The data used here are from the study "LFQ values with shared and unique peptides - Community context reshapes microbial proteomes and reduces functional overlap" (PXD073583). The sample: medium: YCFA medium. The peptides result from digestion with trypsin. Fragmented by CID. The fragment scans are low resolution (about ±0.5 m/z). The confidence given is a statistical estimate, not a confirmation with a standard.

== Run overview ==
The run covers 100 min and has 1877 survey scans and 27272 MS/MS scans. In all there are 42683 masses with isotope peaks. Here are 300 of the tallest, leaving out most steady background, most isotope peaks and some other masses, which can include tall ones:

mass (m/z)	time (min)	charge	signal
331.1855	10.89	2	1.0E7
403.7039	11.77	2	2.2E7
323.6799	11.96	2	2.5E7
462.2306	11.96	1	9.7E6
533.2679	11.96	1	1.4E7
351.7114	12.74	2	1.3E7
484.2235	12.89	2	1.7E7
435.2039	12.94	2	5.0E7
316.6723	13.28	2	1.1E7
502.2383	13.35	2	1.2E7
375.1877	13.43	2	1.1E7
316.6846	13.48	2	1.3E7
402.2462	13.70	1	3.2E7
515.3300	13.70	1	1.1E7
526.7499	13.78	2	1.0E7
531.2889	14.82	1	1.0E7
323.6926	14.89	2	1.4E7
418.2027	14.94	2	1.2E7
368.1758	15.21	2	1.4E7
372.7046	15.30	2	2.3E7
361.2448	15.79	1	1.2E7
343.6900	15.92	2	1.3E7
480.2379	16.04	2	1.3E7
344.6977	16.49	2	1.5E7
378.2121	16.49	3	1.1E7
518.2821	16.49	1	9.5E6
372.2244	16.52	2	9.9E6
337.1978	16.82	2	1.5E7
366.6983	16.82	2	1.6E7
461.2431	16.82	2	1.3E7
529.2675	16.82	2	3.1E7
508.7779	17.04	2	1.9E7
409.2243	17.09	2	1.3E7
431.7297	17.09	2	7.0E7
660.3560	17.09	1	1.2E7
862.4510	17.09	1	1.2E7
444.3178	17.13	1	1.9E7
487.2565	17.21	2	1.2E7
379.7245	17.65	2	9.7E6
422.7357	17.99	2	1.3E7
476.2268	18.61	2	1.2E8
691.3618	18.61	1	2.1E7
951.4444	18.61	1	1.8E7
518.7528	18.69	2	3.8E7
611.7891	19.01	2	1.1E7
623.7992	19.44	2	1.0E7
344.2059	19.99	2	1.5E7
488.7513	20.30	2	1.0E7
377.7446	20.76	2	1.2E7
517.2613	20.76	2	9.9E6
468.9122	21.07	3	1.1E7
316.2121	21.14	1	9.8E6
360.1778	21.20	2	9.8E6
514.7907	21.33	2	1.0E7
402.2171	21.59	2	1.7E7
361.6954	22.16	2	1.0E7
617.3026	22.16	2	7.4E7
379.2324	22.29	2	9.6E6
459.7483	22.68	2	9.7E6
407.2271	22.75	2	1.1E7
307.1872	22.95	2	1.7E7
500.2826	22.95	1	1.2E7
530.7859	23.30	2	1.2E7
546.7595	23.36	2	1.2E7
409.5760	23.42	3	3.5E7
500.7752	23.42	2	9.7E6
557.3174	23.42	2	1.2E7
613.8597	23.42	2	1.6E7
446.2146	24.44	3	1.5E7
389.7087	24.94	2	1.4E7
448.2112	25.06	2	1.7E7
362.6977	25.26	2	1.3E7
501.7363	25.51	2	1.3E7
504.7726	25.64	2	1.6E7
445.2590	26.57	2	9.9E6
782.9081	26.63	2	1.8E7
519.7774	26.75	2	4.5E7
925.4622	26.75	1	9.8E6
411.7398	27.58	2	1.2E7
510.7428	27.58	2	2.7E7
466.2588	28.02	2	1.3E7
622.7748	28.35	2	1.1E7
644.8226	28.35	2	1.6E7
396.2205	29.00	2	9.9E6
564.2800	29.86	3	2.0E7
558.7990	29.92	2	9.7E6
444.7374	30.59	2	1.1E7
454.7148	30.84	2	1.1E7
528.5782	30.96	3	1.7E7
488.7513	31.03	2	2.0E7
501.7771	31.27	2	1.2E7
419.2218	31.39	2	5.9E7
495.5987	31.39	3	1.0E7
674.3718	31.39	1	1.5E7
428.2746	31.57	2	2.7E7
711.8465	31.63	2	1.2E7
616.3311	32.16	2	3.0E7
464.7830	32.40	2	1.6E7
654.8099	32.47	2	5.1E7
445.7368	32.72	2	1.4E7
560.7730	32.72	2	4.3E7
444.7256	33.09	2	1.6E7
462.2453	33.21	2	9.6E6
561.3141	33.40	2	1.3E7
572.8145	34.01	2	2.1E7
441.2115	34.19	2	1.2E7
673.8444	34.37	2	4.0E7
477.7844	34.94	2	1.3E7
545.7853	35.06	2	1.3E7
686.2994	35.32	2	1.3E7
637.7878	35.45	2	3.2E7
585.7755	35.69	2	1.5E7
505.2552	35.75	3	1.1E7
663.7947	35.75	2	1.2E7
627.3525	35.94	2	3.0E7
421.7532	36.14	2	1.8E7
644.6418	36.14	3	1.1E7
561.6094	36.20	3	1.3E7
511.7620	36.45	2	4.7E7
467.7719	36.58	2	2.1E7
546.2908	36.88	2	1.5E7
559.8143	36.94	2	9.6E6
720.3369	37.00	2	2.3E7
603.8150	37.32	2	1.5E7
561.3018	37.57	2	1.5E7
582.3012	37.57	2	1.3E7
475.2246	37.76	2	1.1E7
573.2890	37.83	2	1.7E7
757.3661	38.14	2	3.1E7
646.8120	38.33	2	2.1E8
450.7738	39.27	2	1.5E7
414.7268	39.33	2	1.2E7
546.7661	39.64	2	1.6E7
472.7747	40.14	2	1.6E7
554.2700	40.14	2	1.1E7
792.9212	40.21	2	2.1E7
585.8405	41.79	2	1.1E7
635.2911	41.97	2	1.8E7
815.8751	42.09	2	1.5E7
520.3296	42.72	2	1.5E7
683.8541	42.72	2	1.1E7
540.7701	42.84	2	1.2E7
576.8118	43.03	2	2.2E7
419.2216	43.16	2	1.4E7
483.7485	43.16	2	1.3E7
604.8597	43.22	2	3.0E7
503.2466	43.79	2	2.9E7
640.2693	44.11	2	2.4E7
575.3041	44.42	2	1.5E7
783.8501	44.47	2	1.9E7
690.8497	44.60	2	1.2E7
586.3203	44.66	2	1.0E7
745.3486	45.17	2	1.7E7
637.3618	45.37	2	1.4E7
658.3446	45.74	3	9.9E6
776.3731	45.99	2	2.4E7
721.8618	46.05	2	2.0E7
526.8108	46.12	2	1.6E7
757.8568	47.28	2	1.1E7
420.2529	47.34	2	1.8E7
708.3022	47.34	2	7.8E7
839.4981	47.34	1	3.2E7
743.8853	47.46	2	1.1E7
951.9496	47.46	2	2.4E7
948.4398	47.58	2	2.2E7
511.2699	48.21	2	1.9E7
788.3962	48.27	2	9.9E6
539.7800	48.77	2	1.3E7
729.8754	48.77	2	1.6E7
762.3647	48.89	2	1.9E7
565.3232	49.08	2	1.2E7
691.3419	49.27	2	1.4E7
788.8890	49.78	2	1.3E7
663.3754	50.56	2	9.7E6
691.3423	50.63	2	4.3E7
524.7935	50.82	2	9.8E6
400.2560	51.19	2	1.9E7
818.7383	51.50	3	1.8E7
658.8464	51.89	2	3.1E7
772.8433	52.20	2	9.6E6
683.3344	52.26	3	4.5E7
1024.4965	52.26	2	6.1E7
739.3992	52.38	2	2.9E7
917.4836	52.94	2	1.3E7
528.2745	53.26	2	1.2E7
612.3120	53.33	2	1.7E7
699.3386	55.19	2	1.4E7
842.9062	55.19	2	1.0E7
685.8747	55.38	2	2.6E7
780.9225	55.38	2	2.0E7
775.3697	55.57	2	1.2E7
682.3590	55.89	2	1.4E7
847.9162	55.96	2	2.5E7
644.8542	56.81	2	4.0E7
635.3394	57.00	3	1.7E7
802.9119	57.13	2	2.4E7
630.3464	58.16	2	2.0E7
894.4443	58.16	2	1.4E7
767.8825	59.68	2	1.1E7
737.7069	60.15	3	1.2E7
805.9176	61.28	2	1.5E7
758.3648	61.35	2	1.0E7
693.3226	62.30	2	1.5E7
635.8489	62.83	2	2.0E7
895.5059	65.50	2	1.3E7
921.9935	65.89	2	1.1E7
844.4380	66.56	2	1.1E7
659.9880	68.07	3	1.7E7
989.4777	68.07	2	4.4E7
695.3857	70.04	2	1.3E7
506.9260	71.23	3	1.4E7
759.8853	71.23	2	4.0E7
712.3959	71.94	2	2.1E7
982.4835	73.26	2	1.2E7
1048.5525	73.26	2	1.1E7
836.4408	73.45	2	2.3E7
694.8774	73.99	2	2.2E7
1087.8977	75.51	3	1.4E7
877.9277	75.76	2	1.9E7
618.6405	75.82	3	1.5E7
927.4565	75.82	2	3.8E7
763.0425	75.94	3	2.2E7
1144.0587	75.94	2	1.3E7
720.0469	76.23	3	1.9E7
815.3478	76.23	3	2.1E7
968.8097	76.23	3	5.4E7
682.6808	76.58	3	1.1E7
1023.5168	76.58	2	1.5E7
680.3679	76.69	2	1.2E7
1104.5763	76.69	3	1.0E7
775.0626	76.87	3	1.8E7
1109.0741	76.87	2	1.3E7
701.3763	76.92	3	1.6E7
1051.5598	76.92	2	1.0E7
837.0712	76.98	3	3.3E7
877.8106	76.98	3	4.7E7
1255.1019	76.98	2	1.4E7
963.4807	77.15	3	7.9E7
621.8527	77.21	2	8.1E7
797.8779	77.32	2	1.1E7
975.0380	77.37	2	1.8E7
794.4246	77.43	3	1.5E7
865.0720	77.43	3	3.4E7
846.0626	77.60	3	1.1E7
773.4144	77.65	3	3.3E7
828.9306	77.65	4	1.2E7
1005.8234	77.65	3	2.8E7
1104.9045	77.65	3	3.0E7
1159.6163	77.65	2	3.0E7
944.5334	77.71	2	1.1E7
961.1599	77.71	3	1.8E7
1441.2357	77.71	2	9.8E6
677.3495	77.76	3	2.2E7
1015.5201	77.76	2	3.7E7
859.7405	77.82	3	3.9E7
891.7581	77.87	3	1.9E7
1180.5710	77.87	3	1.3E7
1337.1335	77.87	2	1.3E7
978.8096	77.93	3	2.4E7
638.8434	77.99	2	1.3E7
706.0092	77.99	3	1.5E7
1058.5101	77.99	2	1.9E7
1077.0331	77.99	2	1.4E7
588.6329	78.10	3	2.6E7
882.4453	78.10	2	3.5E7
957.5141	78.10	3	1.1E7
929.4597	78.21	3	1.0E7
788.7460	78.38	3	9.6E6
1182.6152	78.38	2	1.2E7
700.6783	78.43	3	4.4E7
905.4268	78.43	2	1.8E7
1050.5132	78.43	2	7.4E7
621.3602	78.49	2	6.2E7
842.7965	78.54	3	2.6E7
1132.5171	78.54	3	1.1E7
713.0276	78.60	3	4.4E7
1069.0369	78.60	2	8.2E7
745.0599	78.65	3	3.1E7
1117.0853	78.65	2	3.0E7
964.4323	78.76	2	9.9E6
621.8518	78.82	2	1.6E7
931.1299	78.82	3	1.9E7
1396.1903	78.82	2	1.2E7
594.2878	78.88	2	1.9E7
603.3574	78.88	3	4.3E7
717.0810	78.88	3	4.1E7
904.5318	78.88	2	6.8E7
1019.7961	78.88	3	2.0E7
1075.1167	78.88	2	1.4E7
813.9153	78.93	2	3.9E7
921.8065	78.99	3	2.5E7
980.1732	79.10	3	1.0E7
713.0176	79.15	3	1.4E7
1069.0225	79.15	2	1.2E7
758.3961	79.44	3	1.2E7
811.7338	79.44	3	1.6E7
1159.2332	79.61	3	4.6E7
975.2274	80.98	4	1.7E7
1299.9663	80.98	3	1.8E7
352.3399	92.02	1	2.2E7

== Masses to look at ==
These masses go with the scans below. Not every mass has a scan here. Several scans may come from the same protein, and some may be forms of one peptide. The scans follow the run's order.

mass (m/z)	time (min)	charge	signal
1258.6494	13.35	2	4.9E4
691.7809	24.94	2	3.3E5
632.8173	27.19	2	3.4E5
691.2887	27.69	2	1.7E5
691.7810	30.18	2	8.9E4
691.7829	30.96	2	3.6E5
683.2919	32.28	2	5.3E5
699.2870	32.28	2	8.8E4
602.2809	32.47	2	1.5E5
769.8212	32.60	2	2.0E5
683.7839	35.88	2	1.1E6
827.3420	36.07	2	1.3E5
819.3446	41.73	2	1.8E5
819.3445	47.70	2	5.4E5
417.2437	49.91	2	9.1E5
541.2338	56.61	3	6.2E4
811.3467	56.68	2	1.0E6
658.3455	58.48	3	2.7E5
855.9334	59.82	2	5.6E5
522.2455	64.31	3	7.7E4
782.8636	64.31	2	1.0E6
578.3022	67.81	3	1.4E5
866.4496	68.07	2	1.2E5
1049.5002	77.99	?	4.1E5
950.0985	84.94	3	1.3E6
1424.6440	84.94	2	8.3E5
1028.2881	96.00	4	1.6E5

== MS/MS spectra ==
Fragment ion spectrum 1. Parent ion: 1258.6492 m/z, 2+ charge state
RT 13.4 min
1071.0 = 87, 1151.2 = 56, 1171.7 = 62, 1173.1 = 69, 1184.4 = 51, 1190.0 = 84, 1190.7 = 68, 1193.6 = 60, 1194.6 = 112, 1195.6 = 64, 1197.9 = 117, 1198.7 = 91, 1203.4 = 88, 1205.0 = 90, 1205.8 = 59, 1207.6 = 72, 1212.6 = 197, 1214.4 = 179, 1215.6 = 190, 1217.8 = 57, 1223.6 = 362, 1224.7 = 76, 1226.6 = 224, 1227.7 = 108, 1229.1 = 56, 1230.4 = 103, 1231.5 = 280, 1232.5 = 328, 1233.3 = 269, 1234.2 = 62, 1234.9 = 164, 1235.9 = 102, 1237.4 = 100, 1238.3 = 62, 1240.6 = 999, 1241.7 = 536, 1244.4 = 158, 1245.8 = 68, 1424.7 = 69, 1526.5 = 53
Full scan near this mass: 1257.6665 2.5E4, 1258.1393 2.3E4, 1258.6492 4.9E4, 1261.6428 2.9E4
Identified fragments: no ion series assigned
Candidate sequences: not identified

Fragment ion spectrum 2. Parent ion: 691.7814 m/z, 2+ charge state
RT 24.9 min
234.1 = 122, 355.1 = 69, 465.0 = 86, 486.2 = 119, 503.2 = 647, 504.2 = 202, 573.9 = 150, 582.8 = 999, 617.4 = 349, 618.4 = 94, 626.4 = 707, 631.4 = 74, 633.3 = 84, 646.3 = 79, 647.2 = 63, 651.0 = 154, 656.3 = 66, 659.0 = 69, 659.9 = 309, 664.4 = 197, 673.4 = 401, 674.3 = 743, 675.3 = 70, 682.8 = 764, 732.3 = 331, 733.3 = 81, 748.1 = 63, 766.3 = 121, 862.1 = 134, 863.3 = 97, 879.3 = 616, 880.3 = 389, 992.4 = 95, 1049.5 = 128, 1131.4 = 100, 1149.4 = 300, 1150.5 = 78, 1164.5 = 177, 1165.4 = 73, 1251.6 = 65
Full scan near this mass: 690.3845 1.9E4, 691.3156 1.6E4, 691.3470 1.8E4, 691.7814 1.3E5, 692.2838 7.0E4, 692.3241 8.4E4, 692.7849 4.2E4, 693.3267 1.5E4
Identified fragments:
- y2, 234.1
- b5-H2O, 486.2
- y5, 503.2
- b5, 504.2
- y11-H2O++, 573.9
- y11++, 582.8
- y6, 617.4
- y6 isotope, 618.4
- y12++, 626.4
- b6-H2O, 633.3
- parent-H2O++, 682.8
- y7, 732.3
- y7 isotope, 733.3
- b7-H2O, 748.1
- b7, 766.3
- y8, 879.3
- y9, 992.4
- y10, 1049.5
- b11-H2O, 1131.4
- b11, 1149.4
- b11 isotope, 1150.5
- y11, 1164.5
- y11 isotope, 1165.4
- y12, 1251.6
Candidate sequences:
  MSN[+0.9840]GIM[+15.9949]DNPGDSK, very high

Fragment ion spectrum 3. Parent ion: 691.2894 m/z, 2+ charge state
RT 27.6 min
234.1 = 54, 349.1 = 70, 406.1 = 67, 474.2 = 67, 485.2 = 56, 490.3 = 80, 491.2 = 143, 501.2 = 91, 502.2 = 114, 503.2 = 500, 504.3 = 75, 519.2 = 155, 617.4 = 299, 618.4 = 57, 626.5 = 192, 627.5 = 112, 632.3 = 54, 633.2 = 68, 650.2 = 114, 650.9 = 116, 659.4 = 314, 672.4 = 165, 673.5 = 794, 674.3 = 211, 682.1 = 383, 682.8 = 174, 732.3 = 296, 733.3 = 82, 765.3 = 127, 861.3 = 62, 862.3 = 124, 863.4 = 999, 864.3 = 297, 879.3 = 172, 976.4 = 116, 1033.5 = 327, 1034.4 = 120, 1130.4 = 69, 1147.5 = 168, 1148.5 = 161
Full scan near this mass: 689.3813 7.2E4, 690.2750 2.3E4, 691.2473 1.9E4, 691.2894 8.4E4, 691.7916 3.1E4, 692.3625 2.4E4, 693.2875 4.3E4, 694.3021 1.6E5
Relative to scan 2, this peptide measures about 0.98 Da lighter. Shared peaks include that scan's y2, y5, y6 and y7.
Identified fragments:
- y2, 234.1
- y5-H2O, 485.2
- a5, 491.2
- b5-H2O, 501.2
- b5-NH3, 502.2
- y5, 503.2
- y5 isotope, 504.3
- b5, 519.2
- y6, 617.4
- y6 isotope, 618.4
- b6-H2O, 632.3
- b6-NH3, 633.2
- b6, 650.2
- parent-H2O++, 682.1
- y7, 732.3
- y7 isotope, 733.3
- b7, 765.3
- b8-H2O, 861.3
- b8-NH3, 862.3
- y8, 863.4
- y8 isotope, 864.3
- b8, 879.3
- y9, 976.4
- y10, 1033.5
- y10 isotope, 1034.4
- b11-H2O, 1130.4
- y11, 1147.5
- b11, 1148.5
Candidate sequences:
  M[+15.9949]SNGIMDNPGDSK, very high

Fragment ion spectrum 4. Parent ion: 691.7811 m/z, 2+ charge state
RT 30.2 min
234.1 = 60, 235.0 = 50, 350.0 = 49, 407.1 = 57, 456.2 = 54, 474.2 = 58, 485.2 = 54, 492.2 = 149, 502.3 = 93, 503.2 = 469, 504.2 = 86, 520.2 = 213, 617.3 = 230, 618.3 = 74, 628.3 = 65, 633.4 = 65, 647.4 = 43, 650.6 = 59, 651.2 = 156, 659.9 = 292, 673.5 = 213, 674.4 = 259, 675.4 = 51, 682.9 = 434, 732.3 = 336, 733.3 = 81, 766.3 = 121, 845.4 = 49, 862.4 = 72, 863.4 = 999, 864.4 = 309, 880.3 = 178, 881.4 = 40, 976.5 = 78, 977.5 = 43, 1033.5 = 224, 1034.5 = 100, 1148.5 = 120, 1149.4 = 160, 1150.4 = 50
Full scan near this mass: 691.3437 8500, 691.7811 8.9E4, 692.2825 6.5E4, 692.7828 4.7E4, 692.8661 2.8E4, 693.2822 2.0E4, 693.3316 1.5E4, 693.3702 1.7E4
The same precursor as scan 2, but 5 min later. A modification may sit on another residue here, which would move the fragments between the two sites. The peaks in common include that scan's b7, b11, y2, y5, y6 and y7.
Identified fragments:
- y2, 234.1
- b3, 350.0
- b4, 407.1
- y5-H2O, 485.2
- a5, 492.2
- b5-H2O, 502.3
- y5, 503.2
- y5 isotope, 504.2
- b5, 520.2
- y6, 617.3
- b6, 651.2
- parent-H2O++, 682.9
- y7, 732.3
- y7 isotope, 733.3
- b7, 766.3
- y8-H2O, 845.4
- b8-H2O, 862.4
- y8, 863.4
- y8 isotope, 864.4
- b8, 880.3
- b8 isotope, 881.4
- y9, 976.5
- y10, 1033.5
- y10 isotope, 1034.5
- y11, 1148.5
- b11, 1149.4
- b11 isotope, 1150.4
Candidate sequences:
  M[+15.9949]SN[+0.9840]GIMDNPGDSK, very high

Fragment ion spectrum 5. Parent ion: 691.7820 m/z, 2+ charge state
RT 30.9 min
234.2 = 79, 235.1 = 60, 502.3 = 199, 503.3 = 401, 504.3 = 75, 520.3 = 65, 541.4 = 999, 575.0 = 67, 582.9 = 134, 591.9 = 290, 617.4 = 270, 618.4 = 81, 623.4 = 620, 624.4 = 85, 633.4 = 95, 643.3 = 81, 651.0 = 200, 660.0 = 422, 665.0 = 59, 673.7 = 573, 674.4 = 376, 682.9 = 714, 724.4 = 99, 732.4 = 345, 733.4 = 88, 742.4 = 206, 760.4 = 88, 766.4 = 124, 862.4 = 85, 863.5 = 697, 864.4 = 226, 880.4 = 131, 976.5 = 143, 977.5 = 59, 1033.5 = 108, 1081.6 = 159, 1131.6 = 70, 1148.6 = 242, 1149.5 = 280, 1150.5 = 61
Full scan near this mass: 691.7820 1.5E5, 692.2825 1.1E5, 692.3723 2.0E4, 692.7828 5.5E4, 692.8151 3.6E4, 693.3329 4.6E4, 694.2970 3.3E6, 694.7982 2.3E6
The same precursor as scan 2, but 6 min later. A modification may sit on another residue here, which would move the fragments between the two sites. Shared peaks include that scan's b7, b11, y2, y5, y6 and y7.
Identified fragments:
- y2, 234.2
- b2, 235.1
- b5-H2O, 502.3
- y5, 503.3
- y5 isotope, 504.3
- b5, 520.3
- y11++, 575.0
- y6, 617.4
- b6-H2O, 633.4
- parent-H2O++, 682.9
- y7, 732.4
- y7 isotope, 733.4
- b7, 766.4
- b8-H2O, 862.4
- y8, 863.5
- y8 isotope, 864.4
- b8, 880.4
- y9, 976.5
- y10, 1033.5
- y11, 1148.6
- b11, 1149.5
- b11 isotope, 1150.5
Candidate sequences:
  M[+15.9949]SN[+0.9840]GIMDNPGDSK, very high

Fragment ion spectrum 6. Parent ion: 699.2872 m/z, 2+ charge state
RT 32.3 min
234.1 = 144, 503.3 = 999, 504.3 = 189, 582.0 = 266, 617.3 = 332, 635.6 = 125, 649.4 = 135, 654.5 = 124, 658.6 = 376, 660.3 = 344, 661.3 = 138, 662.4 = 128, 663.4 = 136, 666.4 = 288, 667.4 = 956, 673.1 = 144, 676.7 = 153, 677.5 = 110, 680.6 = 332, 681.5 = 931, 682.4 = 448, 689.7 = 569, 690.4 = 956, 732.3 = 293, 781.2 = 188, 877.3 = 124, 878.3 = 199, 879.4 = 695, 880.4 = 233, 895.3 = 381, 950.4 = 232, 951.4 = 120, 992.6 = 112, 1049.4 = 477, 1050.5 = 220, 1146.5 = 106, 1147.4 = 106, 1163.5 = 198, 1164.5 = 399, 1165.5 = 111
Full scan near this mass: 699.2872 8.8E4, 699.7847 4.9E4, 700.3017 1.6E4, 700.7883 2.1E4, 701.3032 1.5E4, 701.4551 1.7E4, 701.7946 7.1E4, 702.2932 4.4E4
Compared with scan 3, this peptide measures about 16.00 Da heavier. Shared peaks include scan 3's y2, y5, y6 and y7. Moved by the same mass: that scan's b7 to 781.2, b8 to 895.3, b11 to 1164.5, y8 to 879.4, y10 to 1049.4.
Identified fragments:
- y2, 234.1
- y5, 503.3
- y5 isotope, 504.3
- y6, 617.3
- parent-H2O++, 690.4
- y7, 732.3
- b7, 781.2
- b8-H2O, 877.3
- b8-NH3, 878.3
- y8, 879.4
- y8 isotope, 880.4
- b8, 895.3
- y9 or b9, 992.6
- y10, 1049.4
- y10 isotope, 1050.5
- b11-H2O or y11-NH3, 1146.5
- b11-NH3, 1147.4
- y11, 1163.5
- b11, 1164.5
- b11 isotope, 1165.5
Candidate sequences:
  M[+15.9949]SNGIM[+15.9949]DNPGDSK, very high

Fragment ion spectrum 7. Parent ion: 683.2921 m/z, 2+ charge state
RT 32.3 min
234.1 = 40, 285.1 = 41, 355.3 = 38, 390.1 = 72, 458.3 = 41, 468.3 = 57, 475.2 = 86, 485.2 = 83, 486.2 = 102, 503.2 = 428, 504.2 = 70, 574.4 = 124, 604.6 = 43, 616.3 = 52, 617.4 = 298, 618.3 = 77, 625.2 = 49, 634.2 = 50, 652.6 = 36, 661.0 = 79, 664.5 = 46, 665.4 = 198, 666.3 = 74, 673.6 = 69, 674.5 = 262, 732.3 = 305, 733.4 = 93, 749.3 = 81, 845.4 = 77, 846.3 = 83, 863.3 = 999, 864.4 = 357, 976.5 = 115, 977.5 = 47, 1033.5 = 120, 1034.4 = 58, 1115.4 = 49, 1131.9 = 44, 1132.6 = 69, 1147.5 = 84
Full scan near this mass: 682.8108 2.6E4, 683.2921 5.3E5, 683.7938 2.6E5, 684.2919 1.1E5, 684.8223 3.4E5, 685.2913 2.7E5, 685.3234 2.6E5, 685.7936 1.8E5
Against scan 3, the neutral mass is about 15.99 Da lighter. The peaks in common include that scan's y2, y6, y7, y8, y9, y10 and y11. Moved by the same mass: scan 3's b6 to 634.2, b7 to 749.3, b11 to 1132.6.
Identified fragments:
- y2, 234.1
- b4, 390.1
- a5, 475.2
- b5-H2O or y5-H2O, 485.2
- b5-NH3 or y5-NH3, 486.2
- y5 or b5, 503.2
- y11++, 574.4
- b6-H2O, 616.3
- y6, 617.4
- y6 isotope, 618.3
- b6, 634.2
- parent-H2O++, 674.5
- y7, 732.3
- y7 isotope, 733.4
- b7, 749.3
- b8-NH3 or y8-NH3, 846.3
- y8, 863.3
- y8 isotope, 864.4
- y9, 976.5
- y9 isotope, 977.5
- y10, 1033.5
- y10 isotope, 1034.4
- b11-NH3, 1115.4
- b11, 1132.6
- y11, 1147.5
Candidate sequences:
  MSNGIMDNPGDSK, very high

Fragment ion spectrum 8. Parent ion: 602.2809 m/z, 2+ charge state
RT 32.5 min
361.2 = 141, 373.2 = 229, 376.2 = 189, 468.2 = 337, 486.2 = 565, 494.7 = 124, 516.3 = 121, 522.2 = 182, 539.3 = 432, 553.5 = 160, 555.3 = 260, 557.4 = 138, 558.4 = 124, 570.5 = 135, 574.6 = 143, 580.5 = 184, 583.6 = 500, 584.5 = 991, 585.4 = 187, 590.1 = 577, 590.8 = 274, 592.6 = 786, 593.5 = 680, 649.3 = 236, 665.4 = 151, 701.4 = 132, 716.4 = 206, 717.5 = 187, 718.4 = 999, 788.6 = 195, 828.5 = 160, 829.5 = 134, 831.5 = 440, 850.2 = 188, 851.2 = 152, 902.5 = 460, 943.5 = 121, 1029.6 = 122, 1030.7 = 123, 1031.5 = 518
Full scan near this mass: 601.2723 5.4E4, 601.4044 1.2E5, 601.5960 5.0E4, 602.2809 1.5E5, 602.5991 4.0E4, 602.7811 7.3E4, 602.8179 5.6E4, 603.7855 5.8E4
Identified fragments: no ion series assigned
Candidate sequences: not identified

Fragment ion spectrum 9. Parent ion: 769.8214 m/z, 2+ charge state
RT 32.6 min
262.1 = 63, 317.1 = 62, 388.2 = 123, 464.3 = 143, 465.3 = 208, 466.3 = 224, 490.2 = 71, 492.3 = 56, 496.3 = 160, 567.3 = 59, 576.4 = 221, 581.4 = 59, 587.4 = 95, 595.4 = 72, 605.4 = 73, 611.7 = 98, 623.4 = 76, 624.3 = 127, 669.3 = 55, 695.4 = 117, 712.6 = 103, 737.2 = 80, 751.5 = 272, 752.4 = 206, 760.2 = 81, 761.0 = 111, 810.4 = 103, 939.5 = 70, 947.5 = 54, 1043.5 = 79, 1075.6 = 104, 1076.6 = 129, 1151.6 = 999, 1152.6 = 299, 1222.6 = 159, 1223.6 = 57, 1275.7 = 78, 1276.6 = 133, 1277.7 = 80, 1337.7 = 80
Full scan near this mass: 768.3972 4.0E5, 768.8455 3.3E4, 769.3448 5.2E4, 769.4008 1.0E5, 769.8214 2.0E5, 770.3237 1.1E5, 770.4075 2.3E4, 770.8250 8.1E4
Identified fragments:
- y2, 262.1
- b3, 317.1
- b4, 388.2
- y4, 496.3
- y5, 567.3
- y11++, 576.4
- y12++, 611.7
- y6, 624.3
- y13++, 669.3
- y7, 695.4
- parent-H2O++, 761.0
- y8, 810.4
- y9, 939.5
- b11, 1043.5
- y11, 1151.6
- y11 isotope, 1152.6
- y12, 1222.6
- y12 isotope, 1223.6
- y13, 1337.7
Candidate sequences:
  NSDAPDEDAGASFSR, very high

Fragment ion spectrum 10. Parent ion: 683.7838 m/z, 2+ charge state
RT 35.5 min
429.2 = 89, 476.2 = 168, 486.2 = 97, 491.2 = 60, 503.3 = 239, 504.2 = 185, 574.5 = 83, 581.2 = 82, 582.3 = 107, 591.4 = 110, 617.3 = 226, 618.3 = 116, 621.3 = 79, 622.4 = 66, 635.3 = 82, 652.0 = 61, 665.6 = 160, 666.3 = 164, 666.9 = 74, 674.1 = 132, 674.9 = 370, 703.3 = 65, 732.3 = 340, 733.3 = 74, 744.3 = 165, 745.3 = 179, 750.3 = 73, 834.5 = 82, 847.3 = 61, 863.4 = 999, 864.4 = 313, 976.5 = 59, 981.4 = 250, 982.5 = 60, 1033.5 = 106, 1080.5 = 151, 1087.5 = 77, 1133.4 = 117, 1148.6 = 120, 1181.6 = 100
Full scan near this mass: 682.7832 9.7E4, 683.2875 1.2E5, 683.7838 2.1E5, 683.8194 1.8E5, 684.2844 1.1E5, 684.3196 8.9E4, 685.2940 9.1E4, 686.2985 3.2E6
Against scan 7, the neutral mass is about 0.98 Da heavier. Recurring here: that scan's y6, y7, y8, y9 and y10.
Identified fragments:
- a5, 476.2
- b5-H2O, 486.2
- y5, 503.3
- b5, 504.2
- y6, 617.3
- y6 isotope, 618.3
- b6, 635.3
- parent-H2O++, 674.9
- y7, 732.3
- b7, 750.3
- b8-NH3, 847.3
- y8, 863.4
- y9, 976.5
- y10, 1033.5
- b11, 1133.4
- y11, 1148.6
Candidate sequences:
  MSN[+0.9840]GIMDNPGDSK, very high

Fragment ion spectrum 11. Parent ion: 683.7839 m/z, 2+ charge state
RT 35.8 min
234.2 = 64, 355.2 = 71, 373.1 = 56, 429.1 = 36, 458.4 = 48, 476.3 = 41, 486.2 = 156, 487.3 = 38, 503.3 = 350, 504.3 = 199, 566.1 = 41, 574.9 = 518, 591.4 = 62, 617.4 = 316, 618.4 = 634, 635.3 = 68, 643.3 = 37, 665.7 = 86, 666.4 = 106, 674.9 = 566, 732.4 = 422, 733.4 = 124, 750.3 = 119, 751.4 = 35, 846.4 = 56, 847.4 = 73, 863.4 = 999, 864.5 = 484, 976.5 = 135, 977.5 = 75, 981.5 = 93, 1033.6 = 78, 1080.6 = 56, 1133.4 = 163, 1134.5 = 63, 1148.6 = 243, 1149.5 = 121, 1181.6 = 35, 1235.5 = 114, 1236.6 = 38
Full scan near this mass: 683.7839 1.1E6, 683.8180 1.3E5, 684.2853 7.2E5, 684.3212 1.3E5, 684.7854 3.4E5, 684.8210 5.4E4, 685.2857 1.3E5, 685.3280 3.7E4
The same precursor as scan 10 and at about the same time. Recurring here: that scan's b11, y5, y6, y7, y8, y9, y10 and y11.
Identified fragments:
- y2, 234.2
- b4-H2O, 373.1
- a5, 476.3
- b5-H2O or y5-NH3, 486.2
- y5, 503.3
- b5, 504.3
- y11++, 574.9
- y6, 617.4
- y12++, 618.4
- b6, 635.3
- parent-H2O++, 674.9
- y7, 732.4
- y7 isotope, 733.4
- b7, 750.3
- b7 isotope, 751.4
- b8-NH3, 847.4
- y8, 863.4
- y9, 976.5
- y9 isotope, 977.5
- y10, 1033.6
- b11, 1133.4
- b11 isotope, 1134.5
- y11, 1148.6
- y11 isotope, 1149.5
- y12, 1235.5
- y12 isotope, 1236.6
Candidate sequences:
  MSN[+0.9840]GIMDNPGDSK, very high

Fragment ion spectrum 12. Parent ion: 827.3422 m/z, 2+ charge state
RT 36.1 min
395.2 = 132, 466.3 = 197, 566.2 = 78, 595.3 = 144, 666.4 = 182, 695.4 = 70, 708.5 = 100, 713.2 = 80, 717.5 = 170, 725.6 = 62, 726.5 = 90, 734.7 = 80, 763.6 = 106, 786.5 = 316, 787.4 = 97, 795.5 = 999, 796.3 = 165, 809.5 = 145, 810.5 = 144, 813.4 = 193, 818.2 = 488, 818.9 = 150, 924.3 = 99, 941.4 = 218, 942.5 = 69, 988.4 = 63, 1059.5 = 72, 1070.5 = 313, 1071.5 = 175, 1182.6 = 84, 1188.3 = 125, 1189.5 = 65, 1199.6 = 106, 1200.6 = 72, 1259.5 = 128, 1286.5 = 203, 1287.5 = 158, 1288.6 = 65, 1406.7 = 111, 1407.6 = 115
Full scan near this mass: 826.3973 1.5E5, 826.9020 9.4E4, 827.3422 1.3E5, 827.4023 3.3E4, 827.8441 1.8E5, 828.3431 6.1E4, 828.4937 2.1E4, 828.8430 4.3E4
Identified fragments:
- y3, 395.2
- y4, 466.3
- b5-H2O, 566.2
- y5, 595.3
- y6, 666.4
- b6-H2O, 695.4
- y12-H2O++, 708.5
- b6, 713.2
- y12++, 717.5
- y7, 813.4
- parent-H2O++, 818.2
- y8-NH3, 924.3
- y8, 941.4
- y8 isotope, 942.5
- b8, 988.4
- b9, 1059.5
- y9, 1070.5
- y9 isotope, 1071.5
- b10, 1188.3
- b10 isotope, 1189.5
- y10, 1199.6
- y10 isotope, 1200.6
- b11, 1259.5
- y11, 1286.5
- y11 isotope, 1287.5
Candidate sequences:
  YGM[+15.9949]SEEQM[+15.9949]AEAFTK, very high

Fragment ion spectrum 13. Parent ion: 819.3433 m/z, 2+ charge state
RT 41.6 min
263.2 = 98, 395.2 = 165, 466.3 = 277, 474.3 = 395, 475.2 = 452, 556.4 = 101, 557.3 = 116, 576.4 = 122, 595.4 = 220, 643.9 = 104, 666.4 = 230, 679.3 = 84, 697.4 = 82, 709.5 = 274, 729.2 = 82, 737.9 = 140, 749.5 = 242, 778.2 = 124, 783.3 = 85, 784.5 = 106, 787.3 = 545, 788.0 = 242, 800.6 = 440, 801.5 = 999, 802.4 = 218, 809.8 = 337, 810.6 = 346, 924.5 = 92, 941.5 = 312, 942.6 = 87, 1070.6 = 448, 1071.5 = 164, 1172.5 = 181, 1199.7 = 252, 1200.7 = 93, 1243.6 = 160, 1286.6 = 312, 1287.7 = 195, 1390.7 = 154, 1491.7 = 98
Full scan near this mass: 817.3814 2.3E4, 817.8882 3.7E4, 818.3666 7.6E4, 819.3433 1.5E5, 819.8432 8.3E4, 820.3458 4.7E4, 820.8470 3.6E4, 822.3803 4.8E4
Compared with scan 12, the neutral mass is about 16.00 Da lighter. Shared peaks include that scan's y3, y4, y5, y6, y8, y9, y10 and y11. Moved by the same mass, divided by the ion's charge: scan 12's b6 to 697.4, b10 to 1172.5, b11 to 1243.6, y12++ to 709.5.
Identified fragments:
- y3, 395.2
- y4, 466.3
- y5, 595.4
- y11++, 643.9
- y6, 666.4
- b6-H2O, 679.3
- b6, 697.4
- y12++, 709.5
- y13++, 737.9
- parent-H2O++, 810.6
- y8-NH3, 924.5
- y8, 941.5
- y8 isotope, 942.6
- y9, 1070.6
- y9 isotope, 1071.5
- b10, 1172.5
- y10, 1199.7
- y10 isotope, 1200.7
- b11, 1243.6
- y11, 1286.6
- y11 isotope, 1287.7
- b12, 1390.7
- b13, 1491.7
Candidate sequences:
  YGMSEEQM[+15.9949]AEAFTK, very high

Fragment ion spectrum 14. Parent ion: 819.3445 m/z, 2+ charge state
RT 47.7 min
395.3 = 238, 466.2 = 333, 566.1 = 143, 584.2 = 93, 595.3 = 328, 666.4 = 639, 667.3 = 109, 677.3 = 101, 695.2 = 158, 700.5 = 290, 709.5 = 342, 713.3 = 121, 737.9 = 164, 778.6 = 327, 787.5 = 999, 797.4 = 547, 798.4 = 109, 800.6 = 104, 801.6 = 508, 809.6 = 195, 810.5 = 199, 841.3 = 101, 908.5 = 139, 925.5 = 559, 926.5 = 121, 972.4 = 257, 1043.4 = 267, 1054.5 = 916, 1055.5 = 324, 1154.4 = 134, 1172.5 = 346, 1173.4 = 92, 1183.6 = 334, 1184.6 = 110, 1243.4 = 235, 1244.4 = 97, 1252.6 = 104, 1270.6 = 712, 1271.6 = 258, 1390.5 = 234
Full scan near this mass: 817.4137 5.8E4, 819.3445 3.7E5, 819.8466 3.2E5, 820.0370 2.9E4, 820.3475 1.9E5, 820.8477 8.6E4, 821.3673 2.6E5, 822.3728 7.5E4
The same precursor as scan 13, but 6 min later. A modification may sit on another residue here, which would move the fragments between the two sites. The peaks in common include scan 13's b11, b12, y3, y4, y5, y6, y12++ and y13++.
Identified fragments:
- y3, 395.3
- y4, 466.2
- b5-H2O, 566.1
- b5, 584.2
- y5, 595.3
- y6, 666.4
- y6 isotope, 667.3
- b6-H2O, 695.2
- y12-H2O++, 700.5
- y12++, 709.5
- b6, 713.3
- y13++, 737.9
- y7, 797.4
- y7 isotope, 798.4
- parent-H2O++, 810.5
- b7, 841.3
- y8, 925.5
- y8 isotope, 926.5
- b8, 972.4
- b9, 1043.4
- y9, 1054.5
- y9 isotope, 1055.5
- b10-H2O, 1154.4
- b10, 1172.5
- b10 isotope, 1173.4
- y10, 1183.6
- y10 isotope, 1184.6
- b11, 1243.4
- b11 isotope, 1244.4
- y11-H2O, 1252.6
- y11, 1270.6
- y11 isotope, 1271.6
- b12, 1390.5
Candidate sequences:
  YGM[+15.9949]SEEQMAEAFTK, very high

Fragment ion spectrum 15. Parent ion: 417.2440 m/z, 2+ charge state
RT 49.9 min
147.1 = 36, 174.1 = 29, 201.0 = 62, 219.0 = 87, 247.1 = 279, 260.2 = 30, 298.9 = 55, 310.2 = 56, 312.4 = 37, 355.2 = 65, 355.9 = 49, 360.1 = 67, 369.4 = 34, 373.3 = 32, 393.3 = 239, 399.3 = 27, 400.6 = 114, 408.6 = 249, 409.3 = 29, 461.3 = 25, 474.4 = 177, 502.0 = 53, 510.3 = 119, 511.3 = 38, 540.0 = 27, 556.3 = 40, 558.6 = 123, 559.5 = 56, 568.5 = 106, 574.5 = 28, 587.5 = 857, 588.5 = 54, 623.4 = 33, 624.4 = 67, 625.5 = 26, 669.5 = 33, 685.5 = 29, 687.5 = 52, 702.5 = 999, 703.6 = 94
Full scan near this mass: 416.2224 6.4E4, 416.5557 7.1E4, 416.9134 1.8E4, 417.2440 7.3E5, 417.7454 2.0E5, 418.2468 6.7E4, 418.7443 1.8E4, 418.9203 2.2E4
Identified fragments:
- y1, 147.1
- a2, 219.0
- b2, 247.1
- y2, 260.2
- y3, 373.3
- parent-H2O++, 408.6
- b4, 461.3
- y4, 474.4
- b5-H2O, 556.3
- b5, 574.5
- y5, 587.5
- y5 isotope, 588.5
- b6-H2O, 669.5
- y6-NH3, 685.5
- b6, 687.5
- y6, 702.5
- y6 isotope, 703.6
Candidate sequences:
  MDITLLK, very high

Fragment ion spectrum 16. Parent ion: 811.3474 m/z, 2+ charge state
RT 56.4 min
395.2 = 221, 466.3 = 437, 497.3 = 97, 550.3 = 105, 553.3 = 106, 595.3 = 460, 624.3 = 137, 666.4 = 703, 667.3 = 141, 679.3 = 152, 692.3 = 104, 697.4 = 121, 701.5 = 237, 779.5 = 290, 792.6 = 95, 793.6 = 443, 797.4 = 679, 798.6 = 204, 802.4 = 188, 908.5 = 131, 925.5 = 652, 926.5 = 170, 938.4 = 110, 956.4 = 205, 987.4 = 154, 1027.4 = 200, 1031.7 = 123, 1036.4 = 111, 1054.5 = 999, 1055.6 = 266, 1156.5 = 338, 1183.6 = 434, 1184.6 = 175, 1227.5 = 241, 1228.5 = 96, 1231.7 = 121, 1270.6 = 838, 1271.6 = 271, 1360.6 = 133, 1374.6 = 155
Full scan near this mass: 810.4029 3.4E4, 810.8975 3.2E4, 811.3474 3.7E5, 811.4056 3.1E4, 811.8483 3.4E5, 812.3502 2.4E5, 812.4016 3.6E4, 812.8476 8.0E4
Against scan 13, the neutral mass is about 15.99 Da lighter. Recurring here: scan 13's b6, y3, y4, y5 and y6. Shifted by that mass: scan 13's b10 to 1156.5, b11 to 1227.5, b12 to 1374.6, y8 to 925.5, y9 to 1054.5.
Identified fragments:
- y3, 395.2
- y4, 466.3
- b5-H2O, 550.3
- y5, 595.3
- y6, 666.4
- y6 isotope, 667.3
- b6-H2O, 679.3
- b6, 697.4
- y12++, 701.5
- y7-H2O, 779.5
- y7, 797.4
- parent-H2O++, 802.4
- y8-NH3, 908.5
- y8, 925.5
- y8 isotope, 926.5
- b8-H2O, 938.4
- b8, 956.4
- b9, 1027.4
- y9, 1054.5
- y9 isotope, 1055.6
- b10, 1156.5
- y10, 1183.6
- y10 isotope, 1184.6
- b11, 1227.5
- b11 isotope, 1228.5
- y11, 1270.6
- y11 isotope, 1271.6
- b12, 1374.6
Candidate sequences:
  YGMSEEQMAEAFTK, very high

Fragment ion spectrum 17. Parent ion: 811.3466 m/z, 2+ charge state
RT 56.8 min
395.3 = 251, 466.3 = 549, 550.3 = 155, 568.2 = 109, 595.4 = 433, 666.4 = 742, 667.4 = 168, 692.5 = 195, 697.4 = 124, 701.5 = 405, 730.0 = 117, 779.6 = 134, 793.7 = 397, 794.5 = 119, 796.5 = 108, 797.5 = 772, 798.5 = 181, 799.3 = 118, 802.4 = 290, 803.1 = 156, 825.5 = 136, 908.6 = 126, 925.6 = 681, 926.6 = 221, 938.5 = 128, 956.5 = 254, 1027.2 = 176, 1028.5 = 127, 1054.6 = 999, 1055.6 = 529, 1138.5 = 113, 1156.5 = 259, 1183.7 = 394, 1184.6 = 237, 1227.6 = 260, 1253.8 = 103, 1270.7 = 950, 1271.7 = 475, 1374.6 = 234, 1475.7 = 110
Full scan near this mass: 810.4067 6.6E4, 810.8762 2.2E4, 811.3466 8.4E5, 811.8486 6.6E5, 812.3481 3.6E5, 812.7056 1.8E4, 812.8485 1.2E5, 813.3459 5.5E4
The same precursor as scan 16 and at about the same time. Shared peaks include scan 16's y5, y6, y7, y8, y9, y10, y11 and y12++.
Identified fragments:
- y3, 395.3
- y4, 466.3
- b5-H2O, 550.3
- b5, 568.2
- y5, 595.4
- y6, 666.4
- y6 isotope, 667.4
- y12-H2O++, 692.5
- b6, 697.4
- y12++, 701.5
- y13++, 730.0
- y7, 797.5
- y7 isotope, 798.5
- parent-H2O++, 802.4
- b7, 825.5
- y8-NH3, 908.6
- y8, 925.6
- y8 isotope, 926.6
- b8-H2O, 938.5
- b8, 956.5
- y9, 1054.6
- y9 isotope, 1055.6
- b10-H2O, 1138.5
- b10, 1156.5
- y10, 1183.7
- y10 isotope, 1184.6
- b11, 1227.6
- y11, 1270.7
- y11 isotope, 1271.7
- b12, 1374.6
- b13, 1475.7
Candidate sequences:
  YGMSEEQMAEAFTK, very high

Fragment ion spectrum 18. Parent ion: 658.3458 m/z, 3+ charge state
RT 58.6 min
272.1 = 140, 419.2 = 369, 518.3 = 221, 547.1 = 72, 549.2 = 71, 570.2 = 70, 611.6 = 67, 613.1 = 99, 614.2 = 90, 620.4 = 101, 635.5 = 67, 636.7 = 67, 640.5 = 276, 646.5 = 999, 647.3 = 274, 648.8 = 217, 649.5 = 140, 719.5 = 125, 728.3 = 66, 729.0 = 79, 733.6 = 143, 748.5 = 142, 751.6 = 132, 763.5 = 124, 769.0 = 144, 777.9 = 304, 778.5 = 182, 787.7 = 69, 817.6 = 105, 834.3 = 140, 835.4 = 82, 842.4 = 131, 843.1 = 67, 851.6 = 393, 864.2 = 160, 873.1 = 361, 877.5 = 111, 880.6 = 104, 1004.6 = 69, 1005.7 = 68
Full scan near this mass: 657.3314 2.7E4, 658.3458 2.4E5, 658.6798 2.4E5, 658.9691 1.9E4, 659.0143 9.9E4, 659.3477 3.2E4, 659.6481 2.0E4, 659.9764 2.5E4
Identified fragments:
- y2, 272.1
- y3, 419.2
- y4, 518.3
- y9++, 547.1
- b6-H2O, 620.4
- b13-H2O++, 719.5
- b13++, 728.3
- b7-H2O, 733.6
- y6, 748.5
- b7, 751.6
- b14-H2O++, 769.0
- b14++, 777.9
- b15-H2O++, 842.4
- b15++, 851.6
- y15-H2O++, 864.2
- y15++, 873.1
- y7, 877.5
- b8, 880.6
Candidate sequences:
  EVKPLAIETDETEVFPR, very high

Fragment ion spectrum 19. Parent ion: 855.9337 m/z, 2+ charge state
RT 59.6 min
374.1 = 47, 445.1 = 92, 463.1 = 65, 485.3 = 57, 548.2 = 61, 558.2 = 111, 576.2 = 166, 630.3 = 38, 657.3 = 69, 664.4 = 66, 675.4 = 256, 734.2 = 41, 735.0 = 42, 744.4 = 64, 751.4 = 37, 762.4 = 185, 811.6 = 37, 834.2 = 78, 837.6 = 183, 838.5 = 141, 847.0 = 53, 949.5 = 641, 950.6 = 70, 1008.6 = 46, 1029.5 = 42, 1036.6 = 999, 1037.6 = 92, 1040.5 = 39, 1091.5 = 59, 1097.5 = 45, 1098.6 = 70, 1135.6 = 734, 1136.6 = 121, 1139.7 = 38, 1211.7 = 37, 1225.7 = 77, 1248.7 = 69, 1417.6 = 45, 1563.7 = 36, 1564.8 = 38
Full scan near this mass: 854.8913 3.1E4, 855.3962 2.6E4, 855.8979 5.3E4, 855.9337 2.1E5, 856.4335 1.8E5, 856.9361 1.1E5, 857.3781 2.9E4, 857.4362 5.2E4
Identified fragments: no ion series assigned
Candidate sequences: unassigned

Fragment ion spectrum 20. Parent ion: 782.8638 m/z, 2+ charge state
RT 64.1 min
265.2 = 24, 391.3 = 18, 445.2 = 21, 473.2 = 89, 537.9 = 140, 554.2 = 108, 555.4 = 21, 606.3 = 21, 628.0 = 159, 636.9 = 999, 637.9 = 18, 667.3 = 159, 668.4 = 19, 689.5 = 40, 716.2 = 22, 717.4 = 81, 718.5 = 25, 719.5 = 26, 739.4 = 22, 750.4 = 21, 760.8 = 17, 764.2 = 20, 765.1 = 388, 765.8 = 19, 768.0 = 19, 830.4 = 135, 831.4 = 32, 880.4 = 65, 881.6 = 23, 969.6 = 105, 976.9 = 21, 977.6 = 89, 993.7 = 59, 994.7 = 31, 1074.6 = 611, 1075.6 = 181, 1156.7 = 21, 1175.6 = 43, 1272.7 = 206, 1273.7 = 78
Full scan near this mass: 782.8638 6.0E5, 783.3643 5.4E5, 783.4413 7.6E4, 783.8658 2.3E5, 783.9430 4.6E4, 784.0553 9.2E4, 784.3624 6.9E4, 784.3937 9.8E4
Identified fragments:
- a2, 265.2
- y3, 391.3
- b4-H2O, 473.2
- y8++, 537.9
- y4, 554.2
- y4 isotope, 555.4
- y10-H2O++, 628.0
- y10++, 636.9
- y5, 667.3
- y5 isotope, 668.4
- b6-H2O, 717.4
- y6, 830.4
- y6 isotope, 831.4
- b7-H2O, 880.4
- y7, 977.6
- b8-H2O, 993.7
- b8-H2O isotope, 994.7
- y8, 1074.6
- y8 isotope, 1075.6
- y9, 1175.6
- y10, 1272.7
- y10 isotope, 1273.7
Candidate sequences:
  EYPTPFYIYDEK, very high

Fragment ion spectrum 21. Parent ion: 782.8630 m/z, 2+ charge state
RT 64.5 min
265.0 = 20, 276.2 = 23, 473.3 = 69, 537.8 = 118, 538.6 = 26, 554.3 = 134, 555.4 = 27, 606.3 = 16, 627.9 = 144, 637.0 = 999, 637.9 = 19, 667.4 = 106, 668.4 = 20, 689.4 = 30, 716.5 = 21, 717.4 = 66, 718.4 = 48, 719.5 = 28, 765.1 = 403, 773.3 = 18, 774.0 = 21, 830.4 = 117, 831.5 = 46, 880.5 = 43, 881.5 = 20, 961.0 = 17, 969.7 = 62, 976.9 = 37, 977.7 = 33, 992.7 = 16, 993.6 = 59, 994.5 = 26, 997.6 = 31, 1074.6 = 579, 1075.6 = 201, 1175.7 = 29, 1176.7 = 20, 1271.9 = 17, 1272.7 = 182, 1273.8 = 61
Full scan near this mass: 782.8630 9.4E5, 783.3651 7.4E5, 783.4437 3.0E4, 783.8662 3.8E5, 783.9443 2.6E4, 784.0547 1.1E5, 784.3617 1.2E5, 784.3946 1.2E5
Same precursor as scan 20 and at about the same time. Recurring here: scan 20's y4, y5, y6, y8, y8++, y9, y10 and y10++.
Identified fragments:
- y2, 276.2
- b4-H2O, 473.3
- y8++, 537.8
- y4, 554.3
- y4 isotope, 555.4
- y10-H2O++, 627.9
- y10++, 637.0
- y5, 667.4
- y5 isotope, 668.4
- b6-H2O, 717.4
- parent-H2O++, 774.0
- y6, 830.4
- y6 isotope, 831.5
- b7-H2O, 880.5
- b8-H2O, 993.6
- b8-H2O isotope, 994.5
- y8, 1074.6
- y8 isotope, 1075.6
- y9, 1175.7
- y9 isotope, 1176.7
- y10, 1272.7
- y10 isotope, 1273.8
Candidate sequences:
  EYPTPFYIYDEK, very high

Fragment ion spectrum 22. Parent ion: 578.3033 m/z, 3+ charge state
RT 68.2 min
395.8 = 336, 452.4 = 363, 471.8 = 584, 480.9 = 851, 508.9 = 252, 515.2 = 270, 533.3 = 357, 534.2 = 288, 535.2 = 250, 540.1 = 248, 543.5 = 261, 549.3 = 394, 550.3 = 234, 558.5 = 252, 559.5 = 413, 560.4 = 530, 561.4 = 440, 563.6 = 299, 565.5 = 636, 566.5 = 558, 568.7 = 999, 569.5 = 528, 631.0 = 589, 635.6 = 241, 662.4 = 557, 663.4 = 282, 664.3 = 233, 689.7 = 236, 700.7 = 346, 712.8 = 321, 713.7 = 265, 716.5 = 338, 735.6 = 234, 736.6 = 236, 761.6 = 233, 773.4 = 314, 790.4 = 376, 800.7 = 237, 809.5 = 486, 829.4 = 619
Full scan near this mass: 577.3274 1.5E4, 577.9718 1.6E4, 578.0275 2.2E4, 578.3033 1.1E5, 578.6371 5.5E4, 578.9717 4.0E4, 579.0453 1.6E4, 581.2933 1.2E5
Identified fragments:
- y7++, 395.8
- y8++, 452.4
- b8++, 471.8
- y9++, 508.9
- y5, 533.3
- y10++, 565.5
- y6, 662.4
- y6 isotope, 663.4
- y7, 790.4
- b7, 829.4
Candidate sequences:
  LWSSELLLQEDGSVR with an M+1 precursor, very high

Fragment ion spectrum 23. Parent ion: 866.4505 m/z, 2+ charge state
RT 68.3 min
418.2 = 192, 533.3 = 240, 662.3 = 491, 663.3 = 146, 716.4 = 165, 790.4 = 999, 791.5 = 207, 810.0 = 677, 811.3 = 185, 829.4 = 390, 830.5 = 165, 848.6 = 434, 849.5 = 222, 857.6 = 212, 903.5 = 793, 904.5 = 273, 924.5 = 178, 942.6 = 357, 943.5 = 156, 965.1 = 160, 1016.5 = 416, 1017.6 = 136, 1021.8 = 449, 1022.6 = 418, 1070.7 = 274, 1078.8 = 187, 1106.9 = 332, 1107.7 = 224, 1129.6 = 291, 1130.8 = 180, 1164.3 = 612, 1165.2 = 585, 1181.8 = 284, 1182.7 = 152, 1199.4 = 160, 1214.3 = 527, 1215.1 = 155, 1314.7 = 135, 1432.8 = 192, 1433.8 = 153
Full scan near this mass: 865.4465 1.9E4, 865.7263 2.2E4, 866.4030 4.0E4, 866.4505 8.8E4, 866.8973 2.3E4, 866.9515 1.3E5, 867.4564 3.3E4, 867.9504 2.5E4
Identified fragments:
- y4, 418.2
- y5, 533.3
- y6, 662.3
- y6 isotope, 663.3
- b6, 716.4
- y7, 790.4
- y7 isotope, 791.5
- y14++, 810.0
- b7, 829.4
- b7 isotope, 830.5
- parent-H2O++, 857.6
- y8, 903.5
- y8 isotope, 904.5
- b8-H2O, 924.5
- b8, 942.6
- b8 isotope, 943.5
- y9, 1016.5
- y9 isotope, 1017.6
- b9, 1070.7
- y10, 1129.6
- b11, 1314.7
- y13, 1432.8
- y13 isotope, 1433.8
Candidate sequences:
  LWSSELLLQEDGSVR, very high

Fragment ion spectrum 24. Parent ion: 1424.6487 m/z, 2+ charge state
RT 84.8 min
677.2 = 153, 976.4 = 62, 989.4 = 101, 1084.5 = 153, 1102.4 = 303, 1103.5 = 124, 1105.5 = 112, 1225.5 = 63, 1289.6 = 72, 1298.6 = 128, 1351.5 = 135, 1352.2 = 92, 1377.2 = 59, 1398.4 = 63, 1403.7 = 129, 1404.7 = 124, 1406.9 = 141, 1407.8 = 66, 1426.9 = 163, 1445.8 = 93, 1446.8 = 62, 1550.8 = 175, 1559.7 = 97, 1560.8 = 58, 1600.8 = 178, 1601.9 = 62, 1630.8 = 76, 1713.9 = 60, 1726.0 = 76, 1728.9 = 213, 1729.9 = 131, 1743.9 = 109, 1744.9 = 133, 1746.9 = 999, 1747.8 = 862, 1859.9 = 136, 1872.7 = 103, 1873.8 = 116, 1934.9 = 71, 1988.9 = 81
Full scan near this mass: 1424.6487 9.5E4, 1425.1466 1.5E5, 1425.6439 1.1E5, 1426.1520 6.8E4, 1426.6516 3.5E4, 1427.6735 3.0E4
Identified fragments:
- y6, 677.2
- y9, 976.4
- b8, 989.4
- b9-H2O, 1084.5
- b9, 1102.4
- b9 isotope, 1103.5
- y10, 1105.5
- y12, 1289.6
- b11, 1298.6
- y13, 1403.7
- y13 isotope, 1404.7
- b12, 1445.8
- b12 isotope, 1446.8
- y14, 1550.8
- b13, 1559.7
- b13 isotope, 1560.8
- b14, 1630.8
- b15-H2O, 1726.0
- y16-H2O, 1728.9
- y16-H2O isotope, 1729.9
- b15, 1743.9
- b15 isotope, 1744.9
- y16, 1746.9
- y16 isotope, 1747.8
- y17, 1859.9
- y18, 1988.9
Candidate sequences:
  DYFATFDELPVFNAIEDAIEESGQQ, high

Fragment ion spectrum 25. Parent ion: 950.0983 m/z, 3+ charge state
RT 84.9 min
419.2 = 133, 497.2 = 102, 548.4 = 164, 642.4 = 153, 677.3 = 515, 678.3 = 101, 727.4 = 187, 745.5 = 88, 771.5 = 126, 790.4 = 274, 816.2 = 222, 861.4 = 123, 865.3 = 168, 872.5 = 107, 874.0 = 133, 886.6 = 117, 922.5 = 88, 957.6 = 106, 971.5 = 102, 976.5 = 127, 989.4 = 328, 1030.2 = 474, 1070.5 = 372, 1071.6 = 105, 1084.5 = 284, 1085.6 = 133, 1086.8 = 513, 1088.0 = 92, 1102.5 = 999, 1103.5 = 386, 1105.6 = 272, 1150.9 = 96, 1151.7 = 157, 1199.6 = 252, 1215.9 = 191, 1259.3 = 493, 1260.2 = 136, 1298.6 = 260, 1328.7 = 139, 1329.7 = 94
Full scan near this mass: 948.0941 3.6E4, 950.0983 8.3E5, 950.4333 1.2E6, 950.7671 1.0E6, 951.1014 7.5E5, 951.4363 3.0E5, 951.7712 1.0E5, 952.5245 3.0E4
Same neutral mass as scan 24, in a different charge state and at about the same time. The peaks in common include scan 24's b8, b9, b11, y6, y9 and y10.
Identified fragments:
- y4, 419.2
- b4, 497.2
- y5, 548.4
- y6, 677.3
- y6 isotope, 678.3
- b6-H2O, 727.4
- b6, 745.5
- b13-H2O++, 771.5
- y7, 790.4
- b14++, 816.2
- y8, 861.4
- b15++, 872.5
- b8-H2O, 971.5
- y9, 976.5
- b8, 989.4
- b18++, 1030.2
- b9-H2O, 1084.5
- b9-H2O isotope, 1085.6
- b19++, 1086.8
- b9, 1102.5
- b9 isotope, 1103.5
- y10, 1105.6
- b10, 1199.6
- b21++, 1215.9
- b22++, 1259.3
- b11, 1298.6
Candidate sequences:
  DYFATFDELPVFNAIEDAIEESGQQ, very high

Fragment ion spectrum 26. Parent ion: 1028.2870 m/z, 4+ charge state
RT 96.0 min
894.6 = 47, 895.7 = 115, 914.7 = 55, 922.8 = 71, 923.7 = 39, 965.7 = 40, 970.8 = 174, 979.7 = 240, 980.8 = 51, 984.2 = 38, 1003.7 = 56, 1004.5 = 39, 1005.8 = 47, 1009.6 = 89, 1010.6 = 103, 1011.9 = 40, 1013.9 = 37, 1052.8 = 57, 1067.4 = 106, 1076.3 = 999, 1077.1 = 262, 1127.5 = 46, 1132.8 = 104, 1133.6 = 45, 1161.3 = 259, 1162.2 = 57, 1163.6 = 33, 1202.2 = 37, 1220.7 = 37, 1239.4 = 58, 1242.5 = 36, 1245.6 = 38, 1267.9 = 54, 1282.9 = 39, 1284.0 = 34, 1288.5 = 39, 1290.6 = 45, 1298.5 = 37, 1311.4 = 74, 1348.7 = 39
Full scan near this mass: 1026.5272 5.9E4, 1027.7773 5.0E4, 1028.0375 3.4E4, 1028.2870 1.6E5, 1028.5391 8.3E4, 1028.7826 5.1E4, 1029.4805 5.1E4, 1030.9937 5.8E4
Identified fragments:
- y17++, 895.7
- b20-H2O++, 970.8
- b20++, 979.7
- y20++, 1076.3
- y21++, 1132.8
- y22++, 1161.3
- y26++, 1311.4
- y13, 1348.7
Candidate sequences:
  LKEATGADITFINLSGGVGIPYTPDQTPNDIAVIGEGVHK with an M+2 precursor, low

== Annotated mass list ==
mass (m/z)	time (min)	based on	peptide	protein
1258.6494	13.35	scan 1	not assigned	-
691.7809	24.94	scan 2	MSN[+0.9840]GIM[+15.9949]DNPGDSK	Diaminopimelate decarboxylase (A0A1M5W4P7)
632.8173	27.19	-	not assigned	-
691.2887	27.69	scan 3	M[+15.9949]SNGIMDNPGDSK	Diaminopimelate decarboxylase (A0A1M5W4P7)
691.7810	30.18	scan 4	M[+15.9949]SN[+0.9840]GIMDNPGDSK	Diaminopimelate decarboxylase (A0A1M5W4P7)
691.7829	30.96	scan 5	M[+15.9949]SN[+0.9840]GIMDNPGDSK	Diaminopimelate decarboxylase (A0A1M5W4P7)
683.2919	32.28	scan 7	MSNGIMDNPGDSK	Diaminopimelate decarboxylase (A0A1M5W4P7)
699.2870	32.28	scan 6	M[+15.9949]SNGIM[+15.9949]DNPGDSK	Diaminopimelate decarboxylase (A0A1M5W4P7)
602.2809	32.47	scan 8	not assigned	-
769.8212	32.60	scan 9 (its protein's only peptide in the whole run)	NSDAPDEDAGASFSR	Uncharacterized protein (A0A1M5Z9B5) (rests on one peptide)
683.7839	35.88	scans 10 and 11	MSN[+0.9840]GIMDNPGDSK	Diaminopimelate decarboxylase (A0A1M5W4P7)
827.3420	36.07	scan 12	YGM[+15.9949]SEEQM[+15.9949]AEAFTK	Diaminopimelate decarboxylase (A0A1M5W4P7)
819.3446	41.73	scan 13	YGMSEEQM[+15.9949]AEAFTK	Diaminopimelate decarboxylase (A0A1M5W4P7)
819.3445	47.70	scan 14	YGM[+15.9949]SEEQMAEAFTK	Diaminopimelate decarboxylase (A0A1M5W4P7)
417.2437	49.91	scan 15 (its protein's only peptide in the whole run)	MDITLLK	panD (rests on one peptide)
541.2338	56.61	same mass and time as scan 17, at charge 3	YGMSEEQMAEAFTK	Diaminopimelate decarboxylase (A0A1M5W4P7)
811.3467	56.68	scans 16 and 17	YGMSEEQMAEAFTK	Diaminopimelate decarboxylase (A0A1M5W4P7)
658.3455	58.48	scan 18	EVKPLAIETDETEVFPR	Butyryl-CoA dehydrogenase (A0A1M6DH61)
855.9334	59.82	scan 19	not assigned	-
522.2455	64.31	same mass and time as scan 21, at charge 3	EYPTPFYIYDEK	Diaminopimelate decarboxylase (A0A1M5W4P7)
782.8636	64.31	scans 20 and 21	EYPTPFYIYDEK	Diaminopimelate decarboxylase (A0A1M5W4P7)
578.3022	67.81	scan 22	LWSSELLLQEDGSVR with an M+1 precursor	Diaminopimelate decarboxylase (A0A1M5W4P7)
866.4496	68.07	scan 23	LWSSELLLQEDGSVR	Diaminopimelate decarboxylase (A0A1M5W4P7)
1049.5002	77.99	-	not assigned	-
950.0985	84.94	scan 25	DYFATFDELPVFNAIEDAIEESGQQ	Diaminopimelate decarboxylase (A0A1M5W4P7)
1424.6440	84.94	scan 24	DYFATFDELPVFNAIEDAIEESGQQ	Diaminopimelate decarboxylase (A0A1M5W4P7)
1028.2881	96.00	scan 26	LKEATGADITFINLSGGVGIPYTPDQTPNDIAVIGEGVHK with an M+2 precursor (uncertain)	Diaminopimelate decarboxylase (A0A1M5W4P7), if the peptide is right

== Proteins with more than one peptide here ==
- Scans 2, 3, 4, 5, 6, 7, 10, 11, 12, 13, 14, 16, 17, 20, 21, 22, 23, 24 and 25: 5 peptides of Diaminopimelate decarboxylase (SAMN02745229_00903, A0A1M5W4P7, Butyrivibrio fibrisolvens). These scans cover residues 17-28, 149-175, 382-396 and 406-430 of its 430 residues. Scan 26 may belong here too.